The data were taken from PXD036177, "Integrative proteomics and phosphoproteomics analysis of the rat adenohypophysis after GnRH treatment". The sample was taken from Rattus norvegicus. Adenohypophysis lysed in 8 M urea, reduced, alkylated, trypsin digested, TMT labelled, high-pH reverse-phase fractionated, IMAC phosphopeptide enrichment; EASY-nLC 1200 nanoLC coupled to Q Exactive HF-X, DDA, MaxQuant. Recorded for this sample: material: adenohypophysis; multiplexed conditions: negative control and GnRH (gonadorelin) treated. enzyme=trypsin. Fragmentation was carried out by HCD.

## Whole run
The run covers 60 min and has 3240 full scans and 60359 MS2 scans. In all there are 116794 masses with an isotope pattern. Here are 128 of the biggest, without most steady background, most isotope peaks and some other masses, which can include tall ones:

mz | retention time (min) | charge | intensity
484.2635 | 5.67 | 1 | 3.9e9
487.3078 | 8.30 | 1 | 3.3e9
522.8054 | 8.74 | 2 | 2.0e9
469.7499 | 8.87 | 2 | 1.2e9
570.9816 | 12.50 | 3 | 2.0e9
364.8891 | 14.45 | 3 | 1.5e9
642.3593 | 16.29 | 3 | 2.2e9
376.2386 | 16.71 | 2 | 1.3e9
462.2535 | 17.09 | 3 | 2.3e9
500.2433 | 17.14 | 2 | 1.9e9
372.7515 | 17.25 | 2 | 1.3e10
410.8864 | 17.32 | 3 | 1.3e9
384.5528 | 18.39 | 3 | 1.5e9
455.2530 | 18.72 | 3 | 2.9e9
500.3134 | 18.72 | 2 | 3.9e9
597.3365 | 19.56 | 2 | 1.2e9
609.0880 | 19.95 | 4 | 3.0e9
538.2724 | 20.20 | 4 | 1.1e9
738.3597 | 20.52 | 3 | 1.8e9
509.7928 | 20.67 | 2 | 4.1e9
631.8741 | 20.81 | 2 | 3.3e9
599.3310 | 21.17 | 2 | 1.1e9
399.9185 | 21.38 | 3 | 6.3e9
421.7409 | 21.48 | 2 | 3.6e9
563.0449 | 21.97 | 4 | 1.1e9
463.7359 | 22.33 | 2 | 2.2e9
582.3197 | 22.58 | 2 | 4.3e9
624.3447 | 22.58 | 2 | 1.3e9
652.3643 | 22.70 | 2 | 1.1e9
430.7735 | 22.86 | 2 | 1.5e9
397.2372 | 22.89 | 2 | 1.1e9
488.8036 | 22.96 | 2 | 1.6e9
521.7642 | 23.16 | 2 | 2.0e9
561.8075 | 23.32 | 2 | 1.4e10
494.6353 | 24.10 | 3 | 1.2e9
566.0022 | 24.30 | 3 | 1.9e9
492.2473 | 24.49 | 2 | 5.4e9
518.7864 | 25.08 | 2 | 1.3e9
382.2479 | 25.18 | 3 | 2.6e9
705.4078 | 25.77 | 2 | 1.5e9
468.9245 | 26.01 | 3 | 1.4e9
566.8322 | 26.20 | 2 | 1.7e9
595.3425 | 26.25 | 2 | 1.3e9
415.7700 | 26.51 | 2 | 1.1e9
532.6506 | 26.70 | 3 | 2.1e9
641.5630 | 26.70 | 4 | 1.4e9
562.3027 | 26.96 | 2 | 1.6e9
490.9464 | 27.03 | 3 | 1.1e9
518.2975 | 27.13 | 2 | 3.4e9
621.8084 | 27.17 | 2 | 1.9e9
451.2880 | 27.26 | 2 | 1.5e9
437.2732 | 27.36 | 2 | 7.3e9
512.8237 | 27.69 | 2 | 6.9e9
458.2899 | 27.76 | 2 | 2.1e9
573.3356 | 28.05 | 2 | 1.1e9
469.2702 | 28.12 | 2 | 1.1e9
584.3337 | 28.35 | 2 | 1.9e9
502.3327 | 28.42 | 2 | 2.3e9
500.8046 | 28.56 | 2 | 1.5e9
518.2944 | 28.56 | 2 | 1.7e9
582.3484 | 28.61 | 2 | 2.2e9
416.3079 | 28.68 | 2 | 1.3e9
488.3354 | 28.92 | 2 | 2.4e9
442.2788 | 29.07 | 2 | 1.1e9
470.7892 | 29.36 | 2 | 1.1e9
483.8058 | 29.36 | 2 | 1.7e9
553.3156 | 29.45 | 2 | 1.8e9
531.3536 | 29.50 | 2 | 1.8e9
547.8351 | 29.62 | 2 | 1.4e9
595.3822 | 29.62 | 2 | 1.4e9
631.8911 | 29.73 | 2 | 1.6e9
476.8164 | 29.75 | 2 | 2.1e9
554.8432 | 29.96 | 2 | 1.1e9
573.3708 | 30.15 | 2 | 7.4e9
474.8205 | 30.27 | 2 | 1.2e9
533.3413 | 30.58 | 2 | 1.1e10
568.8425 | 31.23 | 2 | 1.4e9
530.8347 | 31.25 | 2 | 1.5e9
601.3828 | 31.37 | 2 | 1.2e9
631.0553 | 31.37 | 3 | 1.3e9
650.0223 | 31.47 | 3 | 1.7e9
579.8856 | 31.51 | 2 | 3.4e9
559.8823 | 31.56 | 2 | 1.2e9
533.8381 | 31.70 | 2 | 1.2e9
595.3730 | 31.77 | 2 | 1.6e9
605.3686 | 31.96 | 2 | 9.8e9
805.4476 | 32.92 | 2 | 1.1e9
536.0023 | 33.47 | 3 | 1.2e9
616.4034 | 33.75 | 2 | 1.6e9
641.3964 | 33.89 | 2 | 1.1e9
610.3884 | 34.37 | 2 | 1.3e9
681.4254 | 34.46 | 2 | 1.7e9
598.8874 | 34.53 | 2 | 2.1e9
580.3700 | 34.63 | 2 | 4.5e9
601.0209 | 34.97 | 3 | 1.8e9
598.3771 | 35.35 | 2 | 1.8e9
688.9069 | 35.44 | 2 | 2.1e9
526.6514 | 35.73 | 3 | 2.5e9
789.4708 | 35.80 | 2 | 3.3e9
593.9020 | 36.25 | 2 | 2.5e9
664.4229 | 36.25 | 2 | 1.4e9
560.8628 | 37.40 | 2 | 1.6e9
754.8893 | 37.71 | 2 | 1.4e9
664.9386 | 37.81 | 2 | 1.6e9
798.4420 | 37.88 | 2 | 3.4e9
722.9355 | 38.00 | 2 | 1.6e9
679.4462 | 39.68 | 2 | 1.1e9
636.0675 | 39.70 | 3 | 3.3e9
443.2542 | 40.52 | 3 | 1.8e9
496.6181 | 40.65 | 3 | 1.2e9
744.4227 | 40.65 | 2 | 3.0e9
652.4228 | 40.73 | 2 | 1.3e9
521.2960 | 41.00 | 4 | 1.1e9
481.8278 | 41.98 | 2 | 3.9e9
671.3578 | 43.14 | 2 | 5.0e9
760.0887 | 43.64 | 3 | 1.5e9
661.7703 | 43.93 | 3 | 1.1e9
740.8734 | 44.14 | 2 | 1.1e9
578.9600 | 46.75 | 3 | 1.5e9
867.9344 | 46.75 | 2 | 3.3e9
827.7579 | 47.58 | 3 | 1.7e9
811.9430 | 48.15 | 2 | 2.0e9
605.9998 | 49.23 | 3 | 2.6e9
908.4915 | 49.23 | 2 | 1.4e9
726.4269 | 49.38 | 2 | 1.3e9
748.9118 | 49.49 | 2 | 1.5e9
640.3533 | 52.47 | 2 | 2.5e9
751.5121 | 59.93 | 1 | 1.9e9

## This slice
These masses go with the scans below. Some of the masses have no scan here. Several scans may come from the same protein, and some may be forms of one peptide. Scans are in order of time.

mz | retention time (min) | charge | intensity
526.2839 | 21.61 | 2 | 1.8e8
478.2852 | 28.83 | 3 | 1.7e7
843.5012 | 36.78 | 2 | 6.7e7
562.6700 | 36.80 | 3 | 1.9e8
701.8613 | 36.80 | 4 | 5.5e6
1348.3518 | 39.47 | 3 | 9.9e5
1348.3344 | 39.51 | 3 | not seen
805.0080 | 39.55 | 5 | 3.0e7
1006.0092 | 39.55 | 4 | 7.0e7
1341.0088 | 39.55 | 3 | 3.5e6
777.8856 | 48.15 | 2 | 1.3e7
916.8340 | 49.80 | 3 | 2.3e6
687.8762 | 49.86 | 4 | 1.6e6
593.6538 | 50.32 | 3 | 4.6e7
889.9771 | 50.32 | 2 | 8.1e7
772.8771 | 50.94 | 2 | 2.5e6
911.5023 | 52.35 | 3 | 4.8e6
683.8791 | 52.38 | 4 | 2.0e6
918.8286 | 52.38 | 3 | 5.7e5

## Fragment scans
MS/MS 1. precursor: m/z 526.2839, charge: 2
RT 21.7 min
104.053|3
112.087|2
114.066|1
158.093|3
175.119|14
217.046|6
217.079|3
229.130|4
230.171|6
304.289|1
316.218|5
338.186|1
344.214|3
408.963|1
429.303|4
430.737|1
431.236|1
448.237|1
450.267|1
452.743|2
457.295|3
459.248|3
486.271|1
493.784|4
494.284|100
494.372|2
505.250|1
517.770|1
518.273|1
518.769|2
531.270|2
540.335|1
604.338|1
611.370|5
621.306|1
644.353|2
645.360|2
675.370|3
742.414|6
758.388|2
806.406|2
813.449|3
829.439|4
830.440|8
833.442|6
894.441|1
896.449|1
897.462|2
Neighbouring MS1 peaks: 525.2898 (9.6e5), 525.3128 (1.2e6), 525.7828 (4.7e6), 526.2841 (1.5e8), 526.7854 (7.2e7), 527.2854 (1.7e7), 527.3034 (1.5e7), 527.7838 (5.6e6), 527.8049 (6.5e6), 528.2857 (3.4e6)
Suggested sequence: [+229.1629]-NLM[+15.9949]AMAR
Match probability: 99%
Ions assigned: 104.05 (immonium M), 112.09 (immonium R-NH3), 158.09 (y1-NH3+), 175.12 (y1+), 229.13 (y2-NH3+), 230.17 (whole tag), 316.22 (a1+), 344.21 (b1+), 429.30 (a2+), 448.24 (y4+), 457.30 (b2+), 494.28 (prec-CH4SO++), 517.77 (prec-NH3++), 518.27 (prec-NH3++ isotope), 531.27 (y5-CH4SO+), 540.34 (b3-CH4SO+), 604.34 (b3+), 611.37 (b4-CH4SO+), 644.35 (y6-CH4SO+), 675.37 (b4+), 742.41 (b5-CH4SO+), 806.41 (b5+), 813.45 (b6-CH4SO+)

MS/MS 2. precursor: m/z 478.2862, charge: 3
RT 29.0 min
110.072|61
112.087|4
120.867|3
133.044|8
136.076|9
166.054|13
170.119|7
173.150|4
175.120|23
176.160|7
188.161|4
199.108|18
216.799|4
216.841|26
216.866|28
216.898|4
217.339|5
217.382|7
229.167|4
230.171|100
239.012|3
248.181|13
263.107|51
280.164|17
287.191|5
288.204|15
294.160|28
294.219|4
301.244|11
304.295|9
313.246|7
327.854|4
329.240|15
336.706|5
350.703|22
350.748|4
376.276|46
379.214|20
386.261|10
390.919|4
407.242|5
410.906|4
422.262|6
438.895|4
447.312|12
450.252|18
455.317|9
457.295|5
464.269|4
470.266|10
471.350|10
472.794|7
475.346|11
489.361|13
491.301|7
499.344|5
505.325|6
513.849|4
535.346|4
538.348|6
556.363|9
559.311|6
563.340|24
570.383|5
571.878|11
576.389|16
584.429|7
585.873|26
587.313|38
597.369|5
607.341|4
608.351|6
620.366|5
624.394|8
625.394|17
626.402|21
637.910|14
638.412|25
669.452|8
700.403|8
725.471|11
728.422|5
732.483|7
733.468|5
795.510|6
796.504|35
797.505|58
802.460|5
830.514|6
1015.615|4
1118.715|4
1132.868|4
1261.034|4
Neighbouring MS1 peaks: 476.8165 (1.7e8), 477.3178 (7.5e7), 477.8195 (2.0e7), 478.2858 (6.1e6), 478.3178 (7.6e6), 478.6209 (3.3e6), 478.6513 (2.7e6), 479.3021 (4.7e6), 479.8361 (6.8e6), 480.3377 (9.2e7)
Suggested sequence: [+229.1629]-GYHLLK[+229.1629]PM[+15.9949]
Match probability: 99%
Ions assigned: 110.07 (immonium H), 136.08 (immonium Y), 166.05 (y1+), 199.11 (y2-CH4SO+), 230.17 (whole tag), 263.11 (y2+), 287.19 (b1+), 294.16 (b3++), 350.70 (b4++), 407.24 (b5++), 422.26 (a2+), 450.25 (b2+), 556.36 (y3-CH4SO+), 559.31 (a3+), 584.43 (LLK[+229.1629] internal), 585.87 (b6++), 587.31 (b3+), 620.37 (y3+), 625.39 (b7-H2O++), 669.45 (y4-CH4SO+), 700.40 (b4+)

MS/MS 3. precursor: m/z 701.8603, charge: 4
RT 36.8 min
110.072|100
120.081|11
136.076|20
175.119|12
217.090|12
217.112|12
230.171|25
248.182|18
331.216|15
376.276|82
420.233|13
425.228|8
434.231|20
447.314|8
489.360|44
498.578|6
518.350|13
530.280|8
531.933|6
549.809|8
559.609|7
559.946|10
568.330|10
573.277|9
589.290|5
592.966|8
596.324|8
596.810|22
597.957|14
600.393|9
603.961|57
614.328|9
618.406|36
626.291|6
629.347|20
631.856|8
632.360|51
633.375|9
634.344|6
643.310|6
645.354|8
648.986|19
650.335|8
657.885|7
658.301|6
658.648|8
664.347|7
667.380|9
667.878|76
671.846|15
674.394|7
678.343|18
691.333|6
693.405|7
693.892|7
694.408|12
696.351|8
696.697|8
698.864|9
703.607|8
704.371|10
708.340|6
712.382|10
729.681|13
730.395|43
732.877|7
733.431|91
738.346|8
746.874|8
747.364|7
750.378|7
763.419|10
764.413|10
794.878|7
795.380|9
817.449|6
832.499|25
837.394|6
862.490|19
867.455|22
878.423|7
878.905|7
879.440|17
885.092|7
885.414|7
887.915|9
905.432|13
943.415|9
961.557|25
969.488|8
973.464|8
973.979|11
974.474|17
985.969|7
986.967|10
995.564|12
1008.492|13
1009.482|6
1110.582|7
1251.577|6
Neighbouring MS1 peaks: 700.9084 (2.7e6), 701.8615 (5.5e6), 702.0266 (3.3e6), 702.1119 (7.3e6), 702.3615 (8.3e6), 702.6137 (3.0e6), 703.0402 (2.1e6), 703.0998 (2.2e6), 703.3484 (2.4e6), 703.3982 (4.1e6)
Suggested sequence: [+229.1629]-ENGVTHPIDYHTTDYVDEIK[+229.1629]
Match probability: 99%
Ions assigned: 110.07 (immonium H), 136.08 (immonium Y), 230.17 (whole tag), 331.22 (a1+), 376.28 (y1+), 425.23 (b6-H2O++), 434.23 (b6++), 489.36 (y2+), 530.28 (b3+), 531.93 (b12+++), 596.81 (b9++), 600.39 (y3-H2O+), 603.96 (b14+++), 618.41 (y3+), 626.29 (PIDYH internal), 629.35 (b4+), 678.34 (b10++), 691.33 (b16+++), 712.38 (b5-H2O+), 729.68 (b17+++), 730.40 (b5+), 733.43 (y4+), 746.87 (b11++), 832.50 (y5+), 867.46 (b6+), 905.43 (b14++), 969.49 (y14++), 986.97 (b15++), 995.56 (y6+), 1110.58 (y7+)

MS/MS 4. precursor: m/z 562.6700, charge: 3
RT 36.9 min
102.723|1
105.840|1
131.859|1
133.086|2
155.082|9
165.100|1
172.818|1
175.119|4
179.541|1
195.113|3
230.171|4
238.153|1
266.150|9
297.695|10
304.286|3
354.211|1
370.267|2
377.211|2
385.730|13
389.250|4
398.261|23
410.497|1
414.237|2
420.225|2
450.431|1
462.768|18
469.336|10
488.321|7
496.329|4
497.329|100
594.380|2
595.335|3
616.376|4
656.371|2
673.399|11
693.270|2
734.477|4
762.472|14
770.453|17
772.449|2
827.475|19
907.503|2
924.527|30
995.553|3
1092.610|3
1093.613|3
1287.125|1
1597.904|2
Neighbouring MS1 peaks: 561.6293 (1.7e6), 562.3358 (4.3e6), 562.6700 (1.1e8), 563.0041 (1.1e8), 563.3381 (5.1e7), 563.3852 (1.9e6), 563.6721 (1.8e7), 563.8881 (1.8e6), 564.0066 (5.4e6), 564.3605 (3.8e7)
Suggested sequence: [+229.1629]-PAVPPAPGPGQVTLR
Match probability: 99%
Ions assigned: 155.08 (PG internal), 175.12 (y1+), 195.11 (PP internal), 230.17 (whole tag), 266.15 (PPA internal), 370.27 (a2+), 385.73 (y7++), 389.25 (y3+), 398.26 (b2+), 414.24 (y8++), 420.23 (PPAPG internal), 462.77 (y9++), 469.34 (a3+), 488.32 (y4+), 497.33 (b3+), 594.38 (b4+), 595.34 (y12++), 616.38 (y5+), 656.37 (y6-NH3+), 673.40 (y6+), 734.48 (a6+), 762.47 (b6+), 770.45 (y7+), 827.48 (y8+), 907.50 (y9-NH3+), 924.53 (y9+), 1092.61 (y11+), 1093.61 (y11+ isotope)

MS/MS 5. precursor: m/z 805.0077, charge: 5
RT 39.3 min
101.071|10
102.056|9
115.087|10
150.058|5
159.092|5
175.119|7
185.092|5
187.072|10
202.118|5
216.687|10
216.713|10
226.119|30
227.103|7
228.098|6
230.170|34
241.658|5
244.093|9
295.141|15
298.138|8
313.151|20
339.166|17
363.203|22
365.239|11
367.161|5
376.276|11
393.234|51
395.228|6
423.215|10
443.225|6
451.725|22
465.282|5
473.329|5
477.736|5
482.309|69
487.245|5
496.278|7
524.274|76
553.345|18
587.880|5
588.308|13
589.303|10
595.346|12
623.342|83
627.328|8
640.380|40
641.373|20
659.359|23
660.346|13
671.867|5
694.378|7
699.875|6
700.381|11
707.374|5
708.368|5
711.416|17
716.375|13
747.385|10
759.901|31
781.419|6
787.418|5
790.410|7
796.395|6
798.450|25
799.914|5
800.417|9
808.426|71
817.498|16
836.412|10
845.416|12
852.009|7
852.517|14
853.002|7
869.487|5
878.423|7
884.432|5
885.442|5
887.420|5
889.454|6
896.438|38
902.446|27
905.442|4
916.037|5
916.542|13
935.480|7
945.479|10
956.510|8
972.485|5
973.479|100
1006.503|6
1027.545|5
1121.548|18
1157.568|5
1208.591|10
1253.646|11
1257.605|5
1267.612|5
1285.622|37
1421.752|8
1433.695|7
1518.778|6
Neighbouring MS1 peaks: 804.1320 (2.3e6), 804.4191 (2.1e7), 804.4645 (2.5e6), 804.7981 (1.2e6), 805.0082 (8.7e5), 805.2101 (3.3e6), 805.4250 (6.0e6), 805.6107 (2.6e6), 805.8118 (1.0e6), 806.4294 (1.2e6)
Suggested sequence: [+229.1629]-AETGAGEGAPSQPPTVEVASDPQPPPAPEASASASAPPLR
Match probability: 99%
Ions assigned: 101.07 (immonium Q), 102.06 (immonium E), 175.12 (y1+), 185.09 (PS internal), 187.07 (GE internal), 226.12 (QP internal), 227.10 (PE internal), 230.17 (whole tag), 241.66 (y4++), 244.09 (GEG internal), 295.14 (PSQ-H2O internal), 298.14 (APE internal), 313.15 (PSQ internal), 363.20 (PPPA internal), 395.23 (PPTV internal), 465.28 (y4-NH3+), 482.31 (y4+), 524.27 (PPTVE internal), 553.35 (y5+), 588.31 (b4+), 623.34 (y6-NH3+), 627.33 (y13++), 640.38 (y6+), 659.36 (b5+), 694.38 (y7-NH3+), 711.42 (y7+), 716.38 (b6+), 759.90 (y16++), 781.42 (y8-NH3+), 798.45 (y8+), 799.91 (y17-NH3++), 800.42 (y17-NH3++ isotope), 808.43 (y17++), 845.42 (b7+), 869.49 (y9+), 884.43 (b8-H2O+), 885.44 (b8-H2O+ isotope), 902.45 (b8+), 945.48 (a9+), 956.51 (y10+), 973.48 (b9+), 1027.55 (y11+), 1157.57 (b11+), 1253.65 (y13+), 1267.61 (b12-H2O+), 1285.62 (b12+), 1421.75 (y15+), 1518.78 (y16+)

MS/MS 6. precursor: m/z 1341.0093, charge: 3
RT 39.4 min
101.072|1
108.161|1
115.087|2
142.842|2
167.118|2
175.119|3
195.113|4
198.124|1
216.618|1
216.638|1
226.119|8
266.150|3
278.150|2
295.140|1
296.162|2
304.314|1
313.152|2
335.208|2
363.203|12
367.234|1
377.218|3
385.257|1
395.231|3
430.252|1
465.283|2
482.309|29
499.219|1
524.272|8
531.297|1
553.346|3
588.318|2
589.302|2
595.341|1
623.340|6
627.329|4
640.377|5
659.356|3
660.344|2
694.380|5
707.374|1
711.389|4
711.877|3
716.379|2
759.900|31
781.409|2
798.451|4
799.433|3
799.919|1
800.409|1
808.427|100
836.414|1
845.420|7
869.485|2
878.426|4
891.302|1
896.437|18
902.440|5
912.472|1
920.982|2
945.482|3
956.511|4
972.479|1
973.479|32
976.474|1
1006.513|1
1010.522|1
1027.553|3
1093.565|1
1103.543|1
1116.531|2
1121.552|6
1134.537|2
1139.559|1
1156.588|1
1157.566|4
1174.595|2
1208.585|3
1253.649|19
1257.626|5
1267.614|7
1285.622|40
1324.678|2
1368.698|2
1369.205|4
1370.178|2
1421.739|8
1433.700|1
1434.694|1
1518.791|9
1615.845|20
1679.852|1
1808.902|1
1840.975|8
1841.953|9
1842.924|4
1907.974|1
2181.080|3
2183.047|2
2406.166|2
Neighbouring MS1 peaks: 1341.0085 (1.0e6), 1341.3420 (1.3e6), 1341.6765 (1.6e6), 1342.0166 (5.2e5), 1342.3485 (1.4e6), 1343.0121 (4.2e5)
The same neutral mass as scan 5, at another charge and at about the same time. Shared peaks include scan 5's y10+, y11+, y13+, y13++, y15+, y16+, y16++ and y17++.
Suggested sequence: [+229.1629]-AETGAGEGAPSQPPTVEVASDPQPPPAPEASASASAPPLR
Match probability: 99%
Ions assigned: 101.07 (immonium Q), 167.12 (PP-CO internal), 175.12 (y1+), 195.11 (PP internal), 198.12 (QP-CO internal), 226.12 (QP internal), 266.15 (PPA internal), 278.15 (PPT-H2O internal), 295.14 (PSQ-H2O internal), 296.16 (PPT internal), 313.15 (PSQ internal), 363.20 (PPPA internal), 385.26 (y3+), 395.23 (PPTV internal), 430.25 (b2+), 465.28 (y4-NH3+), 482.31 (y4+), 524.27 (PPTVE internal), 531.30 (b3+), 553.35 (y5+), 588.32 (b4+), 589.30 (PPPAPE internal), 623.34 (PPTVEV internal), 627.33 (y13++), 640.38 (y6+), 659.36 (b5+), 716.38 (b6+), 759.90 (y16++), 798.45 (y8+), 799.92 (y17-NH3++), 808.43 (y17++), 845.42 (b7+), 869.49 (y9+), 902.44 (b8+), 912.47 (y19-NH3++), 920.98 (y19++), 945.48 (a9+), 956.51 (y10+), 973.48 (b9+), 1010.52 (y11-NH3+), 1027.55 (y11+), 1139.56 (b11-H2O+), 1156.59 (y12+), 1157.57 (b11+), 1253.65 (y13+), 1257.63 (a12+), 1267.61 (b12-H2O+), 1285.62 (b12+), 1324.68 (y14+), 1368.70 (y28++), 1369.21 (y28++ isotope), 1421.74 (y15+), 1518.79 (y16+), 1615.85 (y17+), 1679.85 (b16+), 1808.90 (b17+), 2406.17 (b23+)

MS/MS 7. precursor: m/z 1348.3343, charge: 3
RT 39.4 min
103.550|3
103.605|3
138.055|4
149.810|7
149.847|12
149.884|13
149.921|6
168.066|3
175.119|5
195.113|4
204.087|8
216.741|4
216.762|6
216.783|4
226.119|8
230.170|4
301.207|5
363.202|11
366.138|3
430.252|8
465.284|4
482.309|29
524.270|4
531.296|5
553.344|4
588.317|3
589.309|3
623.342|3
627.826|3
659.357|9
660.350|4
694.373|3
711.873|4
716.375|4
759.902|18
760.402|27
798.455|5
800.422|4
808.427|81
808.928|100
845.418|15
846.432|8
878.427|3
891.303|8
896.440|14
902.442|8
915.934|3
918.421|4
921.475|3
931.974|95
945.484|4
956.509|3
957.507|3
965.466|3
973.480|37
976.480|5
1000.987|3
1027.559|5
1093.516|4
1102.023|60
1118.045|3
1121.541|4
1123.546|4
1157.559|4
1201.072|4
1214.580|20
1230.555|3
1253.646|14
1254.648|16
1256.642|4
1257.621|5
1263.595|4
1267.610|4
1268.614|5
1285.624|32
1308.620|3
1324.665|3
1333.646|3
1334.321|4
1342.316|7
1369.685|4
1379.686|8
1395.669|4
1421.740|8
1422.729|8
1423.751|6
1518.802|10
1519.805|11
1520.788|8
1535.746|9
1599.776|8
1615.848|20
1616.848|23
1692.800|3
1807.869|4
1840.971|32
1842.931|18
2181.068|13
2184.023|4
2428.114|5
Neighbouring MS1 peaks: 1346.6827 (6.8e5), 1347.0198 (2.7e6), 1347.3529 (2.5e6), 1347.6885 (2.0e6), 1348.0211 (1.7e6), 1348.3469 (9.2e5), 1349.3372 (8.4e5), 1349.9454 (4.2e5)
Suggested sequence: no reliable match

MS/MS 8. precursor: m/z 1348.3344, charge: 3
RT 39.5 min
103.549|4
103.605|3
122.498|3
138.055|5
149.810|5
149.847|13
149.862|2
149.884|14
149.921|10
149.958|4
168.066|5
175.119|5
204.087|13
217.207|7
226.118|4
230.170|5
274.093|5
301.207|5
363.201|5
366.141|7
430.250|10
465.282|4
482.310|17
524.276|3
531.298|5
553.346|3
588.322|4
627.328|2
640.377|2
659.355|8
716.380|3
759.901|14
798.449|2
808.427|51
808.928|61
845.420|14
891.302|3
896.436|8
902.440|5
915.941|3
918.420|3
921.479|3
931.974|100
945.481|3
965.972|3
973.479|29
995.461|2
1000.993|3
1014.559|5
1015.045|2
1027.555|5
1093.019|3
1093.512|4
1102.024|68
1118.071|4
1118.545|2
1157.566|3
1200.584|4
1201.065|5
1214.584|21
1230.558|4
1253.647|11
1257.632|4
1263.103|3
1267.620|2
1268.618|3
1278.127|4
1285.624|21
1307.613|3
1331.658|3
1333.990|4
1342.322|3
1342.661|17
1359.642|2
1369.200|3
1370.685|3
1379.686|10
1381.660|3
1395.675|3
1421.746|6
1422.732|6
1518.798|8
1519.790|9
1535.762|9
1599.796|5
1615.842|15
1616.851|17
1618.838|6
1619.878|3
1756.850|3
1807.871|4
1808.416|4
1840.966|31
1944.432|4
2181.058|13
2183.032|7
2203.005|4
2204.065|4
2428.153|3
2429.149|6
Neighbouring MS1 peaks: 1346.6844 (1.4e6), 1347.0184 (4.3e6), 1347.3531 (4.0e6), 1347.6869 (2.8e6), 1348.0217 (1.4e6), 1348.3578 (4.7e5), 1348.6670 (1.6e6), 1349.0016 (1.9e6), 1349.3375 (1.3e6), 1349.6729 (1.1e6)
Suggested sequence: unassigned

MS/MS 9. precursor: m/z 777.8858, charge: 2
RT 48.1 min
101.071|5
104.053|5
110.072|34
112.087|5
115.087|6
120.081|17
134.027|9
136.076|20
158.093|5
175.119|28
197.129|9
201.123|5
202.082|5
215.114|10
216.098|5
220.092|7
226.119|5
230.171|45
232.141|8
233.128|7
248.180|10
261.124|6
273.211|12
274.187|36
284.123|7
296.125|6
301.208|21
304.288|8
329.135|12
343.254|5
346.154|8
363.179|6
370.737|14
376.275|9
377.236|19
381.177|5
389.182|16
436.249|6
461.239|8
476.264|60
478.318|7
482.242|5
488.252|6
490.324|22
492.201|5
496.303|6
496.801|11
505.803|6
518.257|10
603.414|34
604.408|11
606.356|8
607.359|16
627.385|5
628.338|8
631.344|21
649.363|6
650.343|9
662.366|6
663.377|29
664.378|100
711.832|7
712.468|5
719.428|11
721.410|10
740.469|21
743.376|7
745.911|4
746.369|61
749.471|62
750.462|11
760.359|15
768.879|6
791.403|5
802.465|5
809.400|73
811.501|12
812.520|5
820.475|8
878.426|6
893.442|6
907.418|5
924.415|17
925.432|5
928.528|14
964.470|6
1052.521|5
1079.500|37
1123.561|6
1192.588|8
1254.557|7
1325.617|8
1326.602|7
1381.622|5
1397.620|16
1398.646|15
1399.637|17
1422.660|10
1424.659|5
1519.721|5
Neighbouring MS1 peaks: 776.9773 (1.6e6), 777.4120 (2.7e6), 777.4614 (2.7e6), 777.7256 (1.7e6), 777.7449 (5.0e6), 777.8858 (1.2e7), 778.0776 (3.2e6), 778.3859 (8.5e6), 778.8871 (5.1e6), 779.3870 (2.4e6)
Suggested sequence: [+229.1629]-AC[+57.0215]GLN[+0.9840]FADLMGR
Match probability: 99%
Ions assigned: 104.05 (immonium M), 112.09 (immonium R-NH3), 120.08 (immonium F), 158.09 (y1-NH3+), 175.12 (y1+), 215.11 (y2-NH3+), 230.17 (whole tag), 232.14 (y2+), 273.21 (a1+), 301.21 (b1+), 346.15 (y3-NH3+), 363.18 (y3+), 461.24 (b2+), 476.26 (y4+), 518.26 (b3+), 631.34 (b4+), 746.37 (b5+), 768.88 (prec-H2O++), 809.40 (y7+), 893.44 (b6+), 924.42 (y8+), 964.47 (b7+), 1079.50 (b8+), 1192.59 (b9+), 1254.56 (y11+)

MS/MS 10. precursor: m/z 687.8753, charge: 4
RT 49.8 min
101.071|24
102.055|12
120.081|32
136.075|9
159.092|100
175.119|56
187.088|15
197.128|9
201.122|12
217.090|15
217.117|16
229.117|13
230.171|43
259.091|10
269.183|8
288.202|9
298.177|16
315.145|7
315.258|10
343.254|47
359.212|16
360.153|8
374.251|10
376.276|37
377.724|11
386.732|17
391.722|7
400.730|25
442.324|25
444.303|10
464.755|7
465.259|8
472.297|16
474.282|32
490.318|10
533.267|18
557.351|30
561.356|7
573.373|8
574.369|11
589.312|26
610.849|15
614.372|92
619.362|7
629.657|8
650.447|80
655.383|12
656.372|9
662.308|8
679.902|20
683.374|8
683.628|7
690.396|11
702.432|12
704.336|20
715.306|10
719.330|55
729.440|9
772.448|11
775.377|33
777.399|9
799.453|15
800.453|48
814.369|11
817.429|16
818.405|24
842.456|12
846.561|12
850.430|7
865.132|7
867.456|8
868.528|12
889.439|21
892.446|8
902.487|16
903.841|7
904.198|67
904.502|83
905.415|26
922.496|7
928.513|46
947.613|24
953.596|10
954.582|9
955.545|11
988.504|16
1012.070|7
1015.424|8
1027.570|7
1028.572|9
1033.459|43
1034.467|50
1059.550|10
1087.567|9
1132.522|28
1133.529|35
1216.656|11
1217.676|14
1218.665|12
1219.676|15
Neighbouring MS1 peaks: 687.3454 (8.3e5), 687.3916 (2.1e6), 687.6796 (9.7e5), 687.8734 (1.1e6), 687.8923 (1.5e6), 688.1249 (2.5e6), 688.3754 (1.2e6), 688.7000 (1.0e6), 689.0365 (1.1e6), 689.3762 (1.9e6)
Suggested sequence: [+229.1629]-LPPLPVTPGM[+15.9949]EGAGVVVAVGEGVSDR
Match probability: 90%
Ions assigned: 102.06 (immonium E), 175.12 (y1+), 230.17 (whole tag), 298.18 (PVT internal), 315.26 (a1+), 343.25 (b1+), 360.15 (y3-NH3+), 533.27 (y5+), 650.45 (b4+), 662.31 (y6+), 683.37 (prec-H2O++++), 683.63 (prec-NH3++++), 719.33 (y7+), 818.41 (y8+), 846.56 (b6+), 889.44 (y9+), 892.45 (y19-H2O++), 947.61 (b7+), 988.50 (y10+), 1087.57 (y11+)

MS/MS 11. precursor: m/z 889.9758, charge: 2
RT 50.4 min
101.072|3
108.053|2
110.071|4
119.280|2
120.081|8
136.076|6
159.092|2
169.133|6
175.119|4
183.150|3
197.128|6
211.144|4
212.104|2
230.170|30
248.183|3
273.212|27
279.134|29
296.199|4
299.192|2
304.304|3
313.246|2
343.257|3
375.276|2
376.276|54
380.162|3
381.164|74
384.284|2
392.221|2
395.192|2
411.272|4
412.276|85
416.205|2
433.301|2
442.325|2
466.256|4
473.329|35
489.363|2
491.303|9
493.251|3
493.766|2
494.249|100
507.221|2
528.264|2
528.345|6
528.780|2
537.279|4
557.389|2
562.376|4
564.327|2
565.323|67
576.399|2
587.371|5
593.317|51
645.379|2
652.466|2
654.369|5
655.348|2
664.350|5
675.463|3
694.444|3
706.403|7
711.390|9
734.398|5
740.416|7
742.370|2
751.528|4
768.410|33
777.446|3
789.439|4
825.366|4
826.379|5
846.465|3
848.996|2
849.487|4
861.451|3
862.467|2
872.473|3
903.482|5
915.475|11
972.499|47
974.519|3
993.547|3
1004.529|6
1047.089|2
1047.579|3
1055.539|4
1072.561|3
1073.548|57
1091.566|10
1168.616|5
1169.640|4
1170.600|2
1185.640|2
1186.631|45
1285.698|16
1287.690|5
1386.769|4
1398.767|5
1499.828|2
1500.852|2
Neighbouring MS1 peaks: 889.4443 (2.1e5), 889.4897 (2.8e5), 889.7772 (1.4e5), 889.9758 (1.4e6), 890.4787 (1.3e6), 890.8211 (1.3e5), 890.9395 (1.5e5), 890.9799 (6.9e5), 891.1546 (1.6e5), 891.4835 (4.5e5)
Suggested sequence: [+229.1629]-C[+47.9847]LVLTGFGGYDK[+229.1629]
Match probability: 90%
Ions assigned: 120.08 (immonium F), 136.08 (immonium Y), 230.17 (whole tag), 376.28 (y1+), 381.16 (b1+), 466.26 (a2+), 491.30 (y2+), 494.25 (b2+), 537.28 (y8++), 565.32 (a3+), 593.32 (b3+), 654.37 (y3+), 706.40 (b4+), 711.39 (y4+), 768.41 (y5+), 789.44 (b5-H2O+), 846.47 (b6-H2O+), 915.48 (y6+), 972.50 (y7+), 1055.54 (y8-H2O+), 1073.55 (y8+), 1168.62 (y9-H2O+), 1186.63 (y9+), 1285.70 (y10+)

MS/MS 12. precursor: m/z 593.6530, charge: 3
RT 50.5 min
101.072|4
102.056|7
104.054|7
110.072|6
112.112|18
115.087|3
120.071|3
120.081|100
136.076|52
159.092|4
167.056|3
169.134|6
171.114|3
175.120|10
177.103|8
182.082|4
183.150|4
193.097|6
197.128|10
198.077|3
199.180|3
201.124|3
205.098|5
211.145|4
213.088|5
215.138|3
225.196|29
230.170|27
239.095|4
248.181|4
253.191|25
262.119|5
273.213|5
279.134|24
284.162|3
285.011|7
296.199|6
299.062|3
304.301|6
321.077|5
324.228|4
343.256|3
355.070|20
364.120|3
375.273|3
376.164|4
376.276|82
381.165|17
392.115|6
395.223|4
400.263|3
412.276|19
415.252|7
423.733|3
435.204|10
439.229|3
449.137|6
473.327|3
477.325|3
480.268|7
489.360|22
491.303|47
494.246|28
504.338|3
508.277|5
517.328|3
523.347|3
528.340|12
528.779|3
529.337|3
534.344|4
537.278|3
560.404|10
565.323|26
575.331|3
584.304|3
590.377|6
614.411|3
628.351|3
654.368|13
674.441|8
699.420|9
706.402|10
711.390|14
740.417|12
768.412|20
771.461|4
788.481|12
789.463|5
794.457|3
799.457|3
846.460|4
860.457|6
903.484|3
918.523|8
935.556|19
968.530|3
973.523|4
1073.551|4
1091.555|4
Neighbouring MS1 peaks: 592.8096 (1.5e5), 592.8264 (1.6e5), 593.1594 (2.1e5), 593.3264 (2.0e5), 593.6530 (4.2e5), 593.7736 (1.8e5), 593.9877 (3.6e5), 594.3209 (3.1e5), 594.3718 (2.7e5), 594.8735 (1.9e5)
The same neutral mass as scan 11, in a different charge state and at about the same time. Shared peaks include scan 11's b4+, y1+, y2+, y3+, y4+, y5+, y8+ and y8++.
Suggested sequence: [+229.1629]-C[+47.9847]LVLTGFGGYDK[+229.1629]
Match probability: 90%
Ions assigned: 120.08 (immonium F), 136.08 (immonium Y), 177.10 (GF-CO internal), 197.13 (LT-H2O internal), 205.10 (GF internal), 215.14 (LT internal), 230.17 (whole tag), 262.12 (GFG internal), 376.28 (y1+), 381.17 (b1+), 491.30 (y2+), 494.25 (b2+), 537.28 (y8++), 565.32 (a3+), 654.37 (y3+), 706.40 (b4+), 711.39 (y4+), 768.41 (y5+), 846.46 (b6-H2O+), 1073.55 (y8+)

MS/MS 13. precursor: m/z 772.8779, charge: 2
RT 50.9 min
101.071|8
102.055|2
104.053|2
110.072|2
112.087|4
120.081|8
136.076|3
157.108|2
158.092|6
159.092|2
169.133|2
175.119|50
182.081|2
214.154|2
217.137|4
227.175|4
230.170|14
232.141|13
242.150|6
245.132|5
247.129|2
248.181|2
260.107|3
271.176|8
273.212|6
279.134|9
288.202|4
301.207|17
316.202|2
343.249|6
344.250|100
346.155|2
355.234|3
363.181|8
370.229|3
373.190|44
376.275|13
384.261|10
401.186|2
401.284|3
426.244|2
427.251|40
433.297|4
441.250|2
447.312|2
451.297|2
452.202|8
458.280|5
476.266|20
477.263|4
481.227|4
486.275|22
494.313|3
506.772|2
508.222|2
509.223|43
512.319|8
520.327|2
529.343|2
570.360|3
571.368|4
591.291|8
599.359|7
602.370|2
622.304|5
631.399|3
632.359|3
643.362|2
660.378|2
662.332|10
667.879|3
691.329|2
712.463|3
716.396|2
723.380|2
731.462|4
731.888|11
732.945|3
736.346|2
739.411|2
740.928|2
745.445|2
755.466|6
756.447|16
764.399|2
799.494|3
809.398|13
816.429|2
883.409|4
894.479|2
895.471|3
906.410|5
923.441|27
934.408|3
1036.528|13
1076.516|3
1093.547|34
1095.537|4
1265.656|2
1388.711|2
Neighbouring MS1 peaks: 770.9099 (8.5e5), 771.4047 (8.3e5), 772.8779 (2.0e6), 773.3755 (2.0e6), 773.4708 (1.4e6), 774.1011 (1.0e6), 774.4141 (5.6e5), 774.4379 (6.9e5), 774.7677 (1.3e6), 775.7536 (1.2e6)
Compared with scan 9, the neutral mass is about 10.02 Da lighter. The peaks in common include that scan's b1+, y1+, y2+, y3+, y4+ and y7+. Shifted by that mass: that scan's b5+ to 736.35.
Suggested sequence: [+229.1629]-AC[+47.9847]GLNFADLMGR
Match probability: 90%
Ions assigned: 104.05 (immonium M), 112.09 (immonium R-NH3), 120.08 (immonium F), 157.11 (y1-H2O+), 158.09 (y1-NH3+), 175.12 (y1+), 230.17 (whole tag), 232.14 (y2+), 273.21 (a1+), 301.21 (b1+), 346.16 (y3-NH3+), 363.18 (y3+), 452.20 (b2+), 476.27 (y4+), 481.23 (a3+), 509.22 (b3+), 591.29 (y5+), 622.30 (b4+), 662.33 (y6+), 736.35 (b5+), 809.40 (y7+), 906.41 (y8-NH3+), 923.44 (y8+), 1036.53 (y9+), 1076.52 (y10-NH3+), 1093.55 (y10+)

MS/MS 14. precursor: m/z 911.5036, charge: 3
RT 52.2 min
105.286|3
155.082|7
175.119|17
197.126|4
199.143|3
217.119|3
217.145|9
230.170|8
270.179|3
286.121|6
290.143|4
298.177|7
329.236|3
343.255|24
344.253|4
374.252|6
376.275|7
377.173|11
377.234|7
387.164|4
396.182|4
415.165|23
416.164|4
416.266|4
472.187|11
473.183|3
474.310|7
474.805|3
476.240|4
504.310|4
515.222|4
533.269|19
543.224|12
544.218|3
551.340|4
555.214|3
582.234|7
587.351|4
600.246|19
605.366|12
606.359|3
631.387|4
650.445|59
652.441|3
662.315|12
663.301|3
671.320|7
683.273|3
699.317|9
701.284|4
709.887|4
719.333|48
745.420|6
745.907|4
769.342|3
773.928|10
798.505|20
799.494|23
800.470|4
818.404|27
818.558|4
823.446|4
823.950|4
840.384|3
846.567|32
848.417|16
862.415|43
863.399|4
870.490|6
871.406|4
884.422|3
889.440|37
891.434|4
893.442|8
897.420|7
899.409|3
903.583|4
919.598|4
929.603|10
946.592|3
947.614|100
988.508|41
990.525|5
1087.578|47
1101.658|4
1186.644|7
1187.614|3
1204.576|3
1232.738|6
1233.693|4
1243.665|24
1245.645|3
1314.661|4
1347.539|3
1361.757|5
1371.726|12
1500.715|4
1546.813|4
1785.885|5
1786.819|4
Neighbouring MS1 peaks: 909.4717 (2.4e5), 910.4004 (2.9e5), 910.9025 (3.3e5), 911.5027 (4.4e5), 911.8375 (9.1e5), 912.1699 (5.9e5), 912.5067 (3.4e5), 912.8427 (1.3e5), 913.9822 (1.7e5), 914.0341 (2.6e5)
Against scan 10, this peptide measures about 15.98 Da lighter. Recurring here: scan 10's y1+, y5+, y6+, y7+, y8+, y9+, y10+ and y11+.
Suggested sequence: [+229.1629]-LPPLPVTPGMEGAGVVVAVGEGVSDR
Match probability: 99%
Ions assigned: 155.08 (PG internal), 175.12 (y1+), 199.14 (VV internal), 230.17 (whole tag), 286.12 (PGM internal), 290.14 (y2+), 298.18 (PVT internal), 343.26 (b1+), 415.17 (PGME internal), 472.19 (PGMEG internal), 533.27 (y5+), 543.22 (PGMEGA internal), 605.37 (PPLPVT internal), 650.45 (b4+), 662.32 (y6+), 719.33 (y7+), 818.40 (y8+), 846.57 (b6+), 889.44 (y9+), 893.44 (y19++), 929.60 (b7-H2O+), 947.61 (b7+), 988.51 (y10+), 1087.58 (y11+), 1186.64 (y12+), 1232.74 (b10+), 1243.67 (y13+), 1371.73 (y15+), 1785.89 (y19+)

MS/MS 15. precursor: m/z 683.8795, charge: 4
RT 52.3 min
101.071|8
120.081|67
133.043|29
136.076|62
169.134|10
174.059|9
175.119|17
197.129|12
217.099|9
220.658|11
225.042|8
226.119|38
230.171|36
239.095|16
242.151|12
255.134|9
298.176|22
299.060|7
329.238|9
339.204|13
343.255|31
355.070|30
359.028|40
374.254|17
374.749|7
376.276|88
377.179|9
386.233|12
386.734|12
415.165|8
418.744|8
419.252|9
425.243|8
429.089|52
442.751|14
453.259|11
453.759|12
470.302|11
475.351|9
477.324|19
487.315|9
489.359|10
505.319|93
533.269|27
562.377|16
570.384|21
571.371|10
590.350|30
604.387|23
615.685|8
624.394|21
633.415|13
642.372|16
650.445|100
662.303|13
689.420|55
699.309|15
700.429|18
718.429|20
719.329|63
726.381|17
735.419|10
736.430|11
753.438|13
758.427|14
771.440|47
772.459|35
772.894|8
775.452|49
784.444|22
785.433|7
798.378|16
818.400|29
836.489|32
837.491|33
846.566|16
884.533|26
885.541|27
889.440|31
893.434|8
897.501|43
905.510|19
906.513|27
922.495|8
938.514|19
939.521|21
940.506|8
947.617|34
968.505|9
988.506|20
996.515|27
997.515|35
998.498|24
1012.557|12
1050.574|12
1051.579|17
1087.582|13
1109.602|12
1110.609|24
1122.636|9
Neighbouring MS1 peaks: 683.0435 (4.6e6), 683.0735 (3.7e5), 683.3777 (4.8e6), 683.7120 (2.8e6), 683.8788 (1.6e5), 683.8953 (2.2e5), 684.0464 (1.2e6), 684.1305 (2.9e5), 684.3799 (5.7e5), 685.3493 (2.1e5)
The same neutral mass as scan 14, in a different charge state and at about the same time. Recurring here: scan 14's b7+, y1+, y5+, y7+, y8+, y9+, y10+ and y11+.
Suggested sequence: [+229.1629]-LPPLPVTPGMEGAGVVVAVGEGVSDR
Match probability: 99%
Ions assigned: 175.12 (y1+), 230.17 (whole tag), 343.26 (b1+), 377.18 (y3+), 533.27 (y5+), 650.45 (b4+), 719.33 (y7+), 818.40 (y8+), 846.57 (b6+), 889.44 (y9+), 947.62 (b7+), 988.51 (y10+), 1087.58 (y11+)
Looks chimeric with: [+229.1629]-VFNVFC[+57.0215]LYGNVEK[+229.1629] (3+), giving 376.28 (y1+), 505.32 (y2+), 590.35 (b3+), 604.39 (y3+), 689.42 (b4+), 718.43 (y4+), 775.45 (y5+), 836.49 (b5+), 938.51 (y6+), 996.52 (b6+), 1109.60 (b7+)

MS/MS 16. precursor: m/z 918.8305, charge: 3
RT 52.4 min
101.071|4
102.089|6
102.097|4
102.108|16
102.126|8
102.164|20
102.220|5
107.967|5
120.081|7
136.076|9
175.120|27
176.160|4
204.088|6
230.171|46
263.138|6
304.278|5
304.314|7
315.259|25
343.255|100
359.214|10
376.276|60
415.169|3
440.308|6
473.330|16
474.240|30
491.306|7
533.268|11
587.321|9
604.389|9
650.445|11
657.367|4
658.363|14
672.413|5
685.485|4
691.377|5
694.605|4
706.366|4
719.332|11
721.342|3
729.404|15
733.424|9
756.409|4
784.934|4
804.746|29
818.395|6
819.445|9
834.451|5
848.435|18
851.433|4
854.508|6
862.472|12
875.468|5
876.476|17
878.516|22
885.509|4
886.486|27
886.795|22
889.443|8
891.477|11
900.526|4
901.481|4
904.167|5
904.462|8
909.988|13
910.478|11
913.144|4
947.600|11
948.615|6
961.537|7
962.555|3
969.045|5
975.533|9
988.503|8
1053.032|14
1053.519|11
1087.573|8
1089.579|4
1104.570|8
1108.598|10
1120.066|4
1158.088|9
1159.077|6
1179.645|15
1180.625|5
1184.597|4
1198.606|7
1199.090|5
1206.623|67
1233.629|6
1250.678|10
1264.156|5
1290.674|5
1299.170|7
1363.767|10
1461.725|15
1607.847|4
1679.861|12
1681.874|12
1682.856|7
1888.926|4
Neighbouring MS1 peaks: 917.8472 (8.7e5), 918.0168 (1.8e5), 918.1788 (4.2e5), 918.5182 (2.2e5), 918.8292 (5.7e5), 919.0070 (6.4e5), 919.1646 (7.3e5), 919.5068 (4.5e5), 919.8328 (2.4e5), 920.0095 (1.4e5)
Suggested sequence: [+229.1629]-LPPLPVTPGMEGAGVVVAVGEGVSDR with a sodium ion in place of a proton (+21.982 Da) (unlocalised)
Match probability: 40%
Runners-up: anything else (prob. 60%)
Ions assigned: 175.12 (y1+), 230.17 (whole tag), 315.26 (a1+), 343.26 (b1+), 440.31 (b2+), 533.27 (y5+), 650.45 (b4+), 719.33 (y7+), 804.75 (y25+++), 818.40 (y8+), 889.44 (y9+), 913.14 (prec-NH3+++), 947.60 (b7+), 988.50 (y10+), 1053.03 (y22++), 1087.57 (y11+), 1158.09 (y24++), 1206.62 (y25++)

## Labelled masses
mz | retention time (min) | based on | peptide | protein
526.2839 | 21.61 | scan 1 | [+229.1629]-NLM[+15.9949]AMAR | Vat1
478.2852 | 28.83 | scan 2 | [+229.1629]-GYHLLK[+229.1629]PM[+15.9949] | Vat1
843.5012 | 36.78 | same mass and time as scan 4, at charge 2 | [+229.1629]-PAVPPAPGPGQVTLR | Vat1
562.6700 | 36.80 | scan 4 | [+229.1629]-PAVPPAPGPGQVTLR | Vat1
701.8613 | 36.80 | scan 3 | [+229.1629]-ENGVTHPIDYHTTDYVDEIK[+229.1629] | Vat1
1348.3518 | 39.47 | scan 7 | unassigned | -
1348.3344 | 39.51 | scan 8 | unassigned | -
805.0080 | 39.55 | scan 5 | [+229.1629]-AETGAGEGAPSQPPTVEVASDPQPPPAPEASASASAPPLR | Vat1
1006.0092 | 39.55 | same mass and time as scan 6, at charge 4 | [+229.1629]-AETGAGEGAPSQPPTVEVASDPQPPPAPEASASASAPPLR | Vat1
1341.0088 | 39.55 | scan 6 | [+229.1629]-AETGAGEGAPSQPPTVEVASDPQPPPAPEASASASAPPLR | Vat1
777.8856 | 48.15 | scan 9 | [+229.1629]-AC[+57.0215]GLN[+0.9840]FADLMGR | Vat1
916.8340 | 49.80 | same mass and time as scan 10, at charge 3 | [+229.1629]-LPPLPVTPGM[+15.9949]EGAGVVVAVGEGVSDR | Vat1
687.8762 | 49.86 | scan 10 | [+229.1629]-LPPLPVTPGM[+15.9949]EGAGVVVAVGEGVSDR | Vat1
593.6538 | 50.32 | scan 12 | [+229.1629]-C[+47.9847]LVLTGFGGYDK[+229.1629] | Vat1
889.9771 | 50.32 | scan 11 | [+229.1629]-C[+47.9847]LVLTGFGGYDK[+229.1629] | Vat1
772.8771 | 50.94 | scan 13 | [+229.1629]-AC[+47.9847]GLNFADLMGR | Vat1
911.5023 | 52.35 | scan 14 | [+229.1629]-LPPLPVTPGMEGAGVVVAVGEGVSDR | Vat1
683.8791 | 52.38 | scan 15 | [+229.1629]-LPPLPVTPGMEGAGVVVAVGEGVSDR | Vat1
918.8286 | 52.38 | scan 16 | [+229.1629]-LPPLPVTPGMEGAGVVVAVGEGVSDR with a sodium ion in place of a proton (+21.982 Da) (unlocalised) (only a guess) | Vat1, if the peptide is right

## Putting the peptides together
- Scans 1, 2, 3, 4, 5, 6, 9, 10, 11, 12, 13, 14 and 15: 8 peptides of Synaptic vesicle membrane protein VAT-1 homolog (Vat1, Q3MIE4). These scans cover residues 21-72, 79-93, 96-107, 114-139, 242-261, 283-290 and 308-314 of its 404 residues. Scan 16 may belong here too.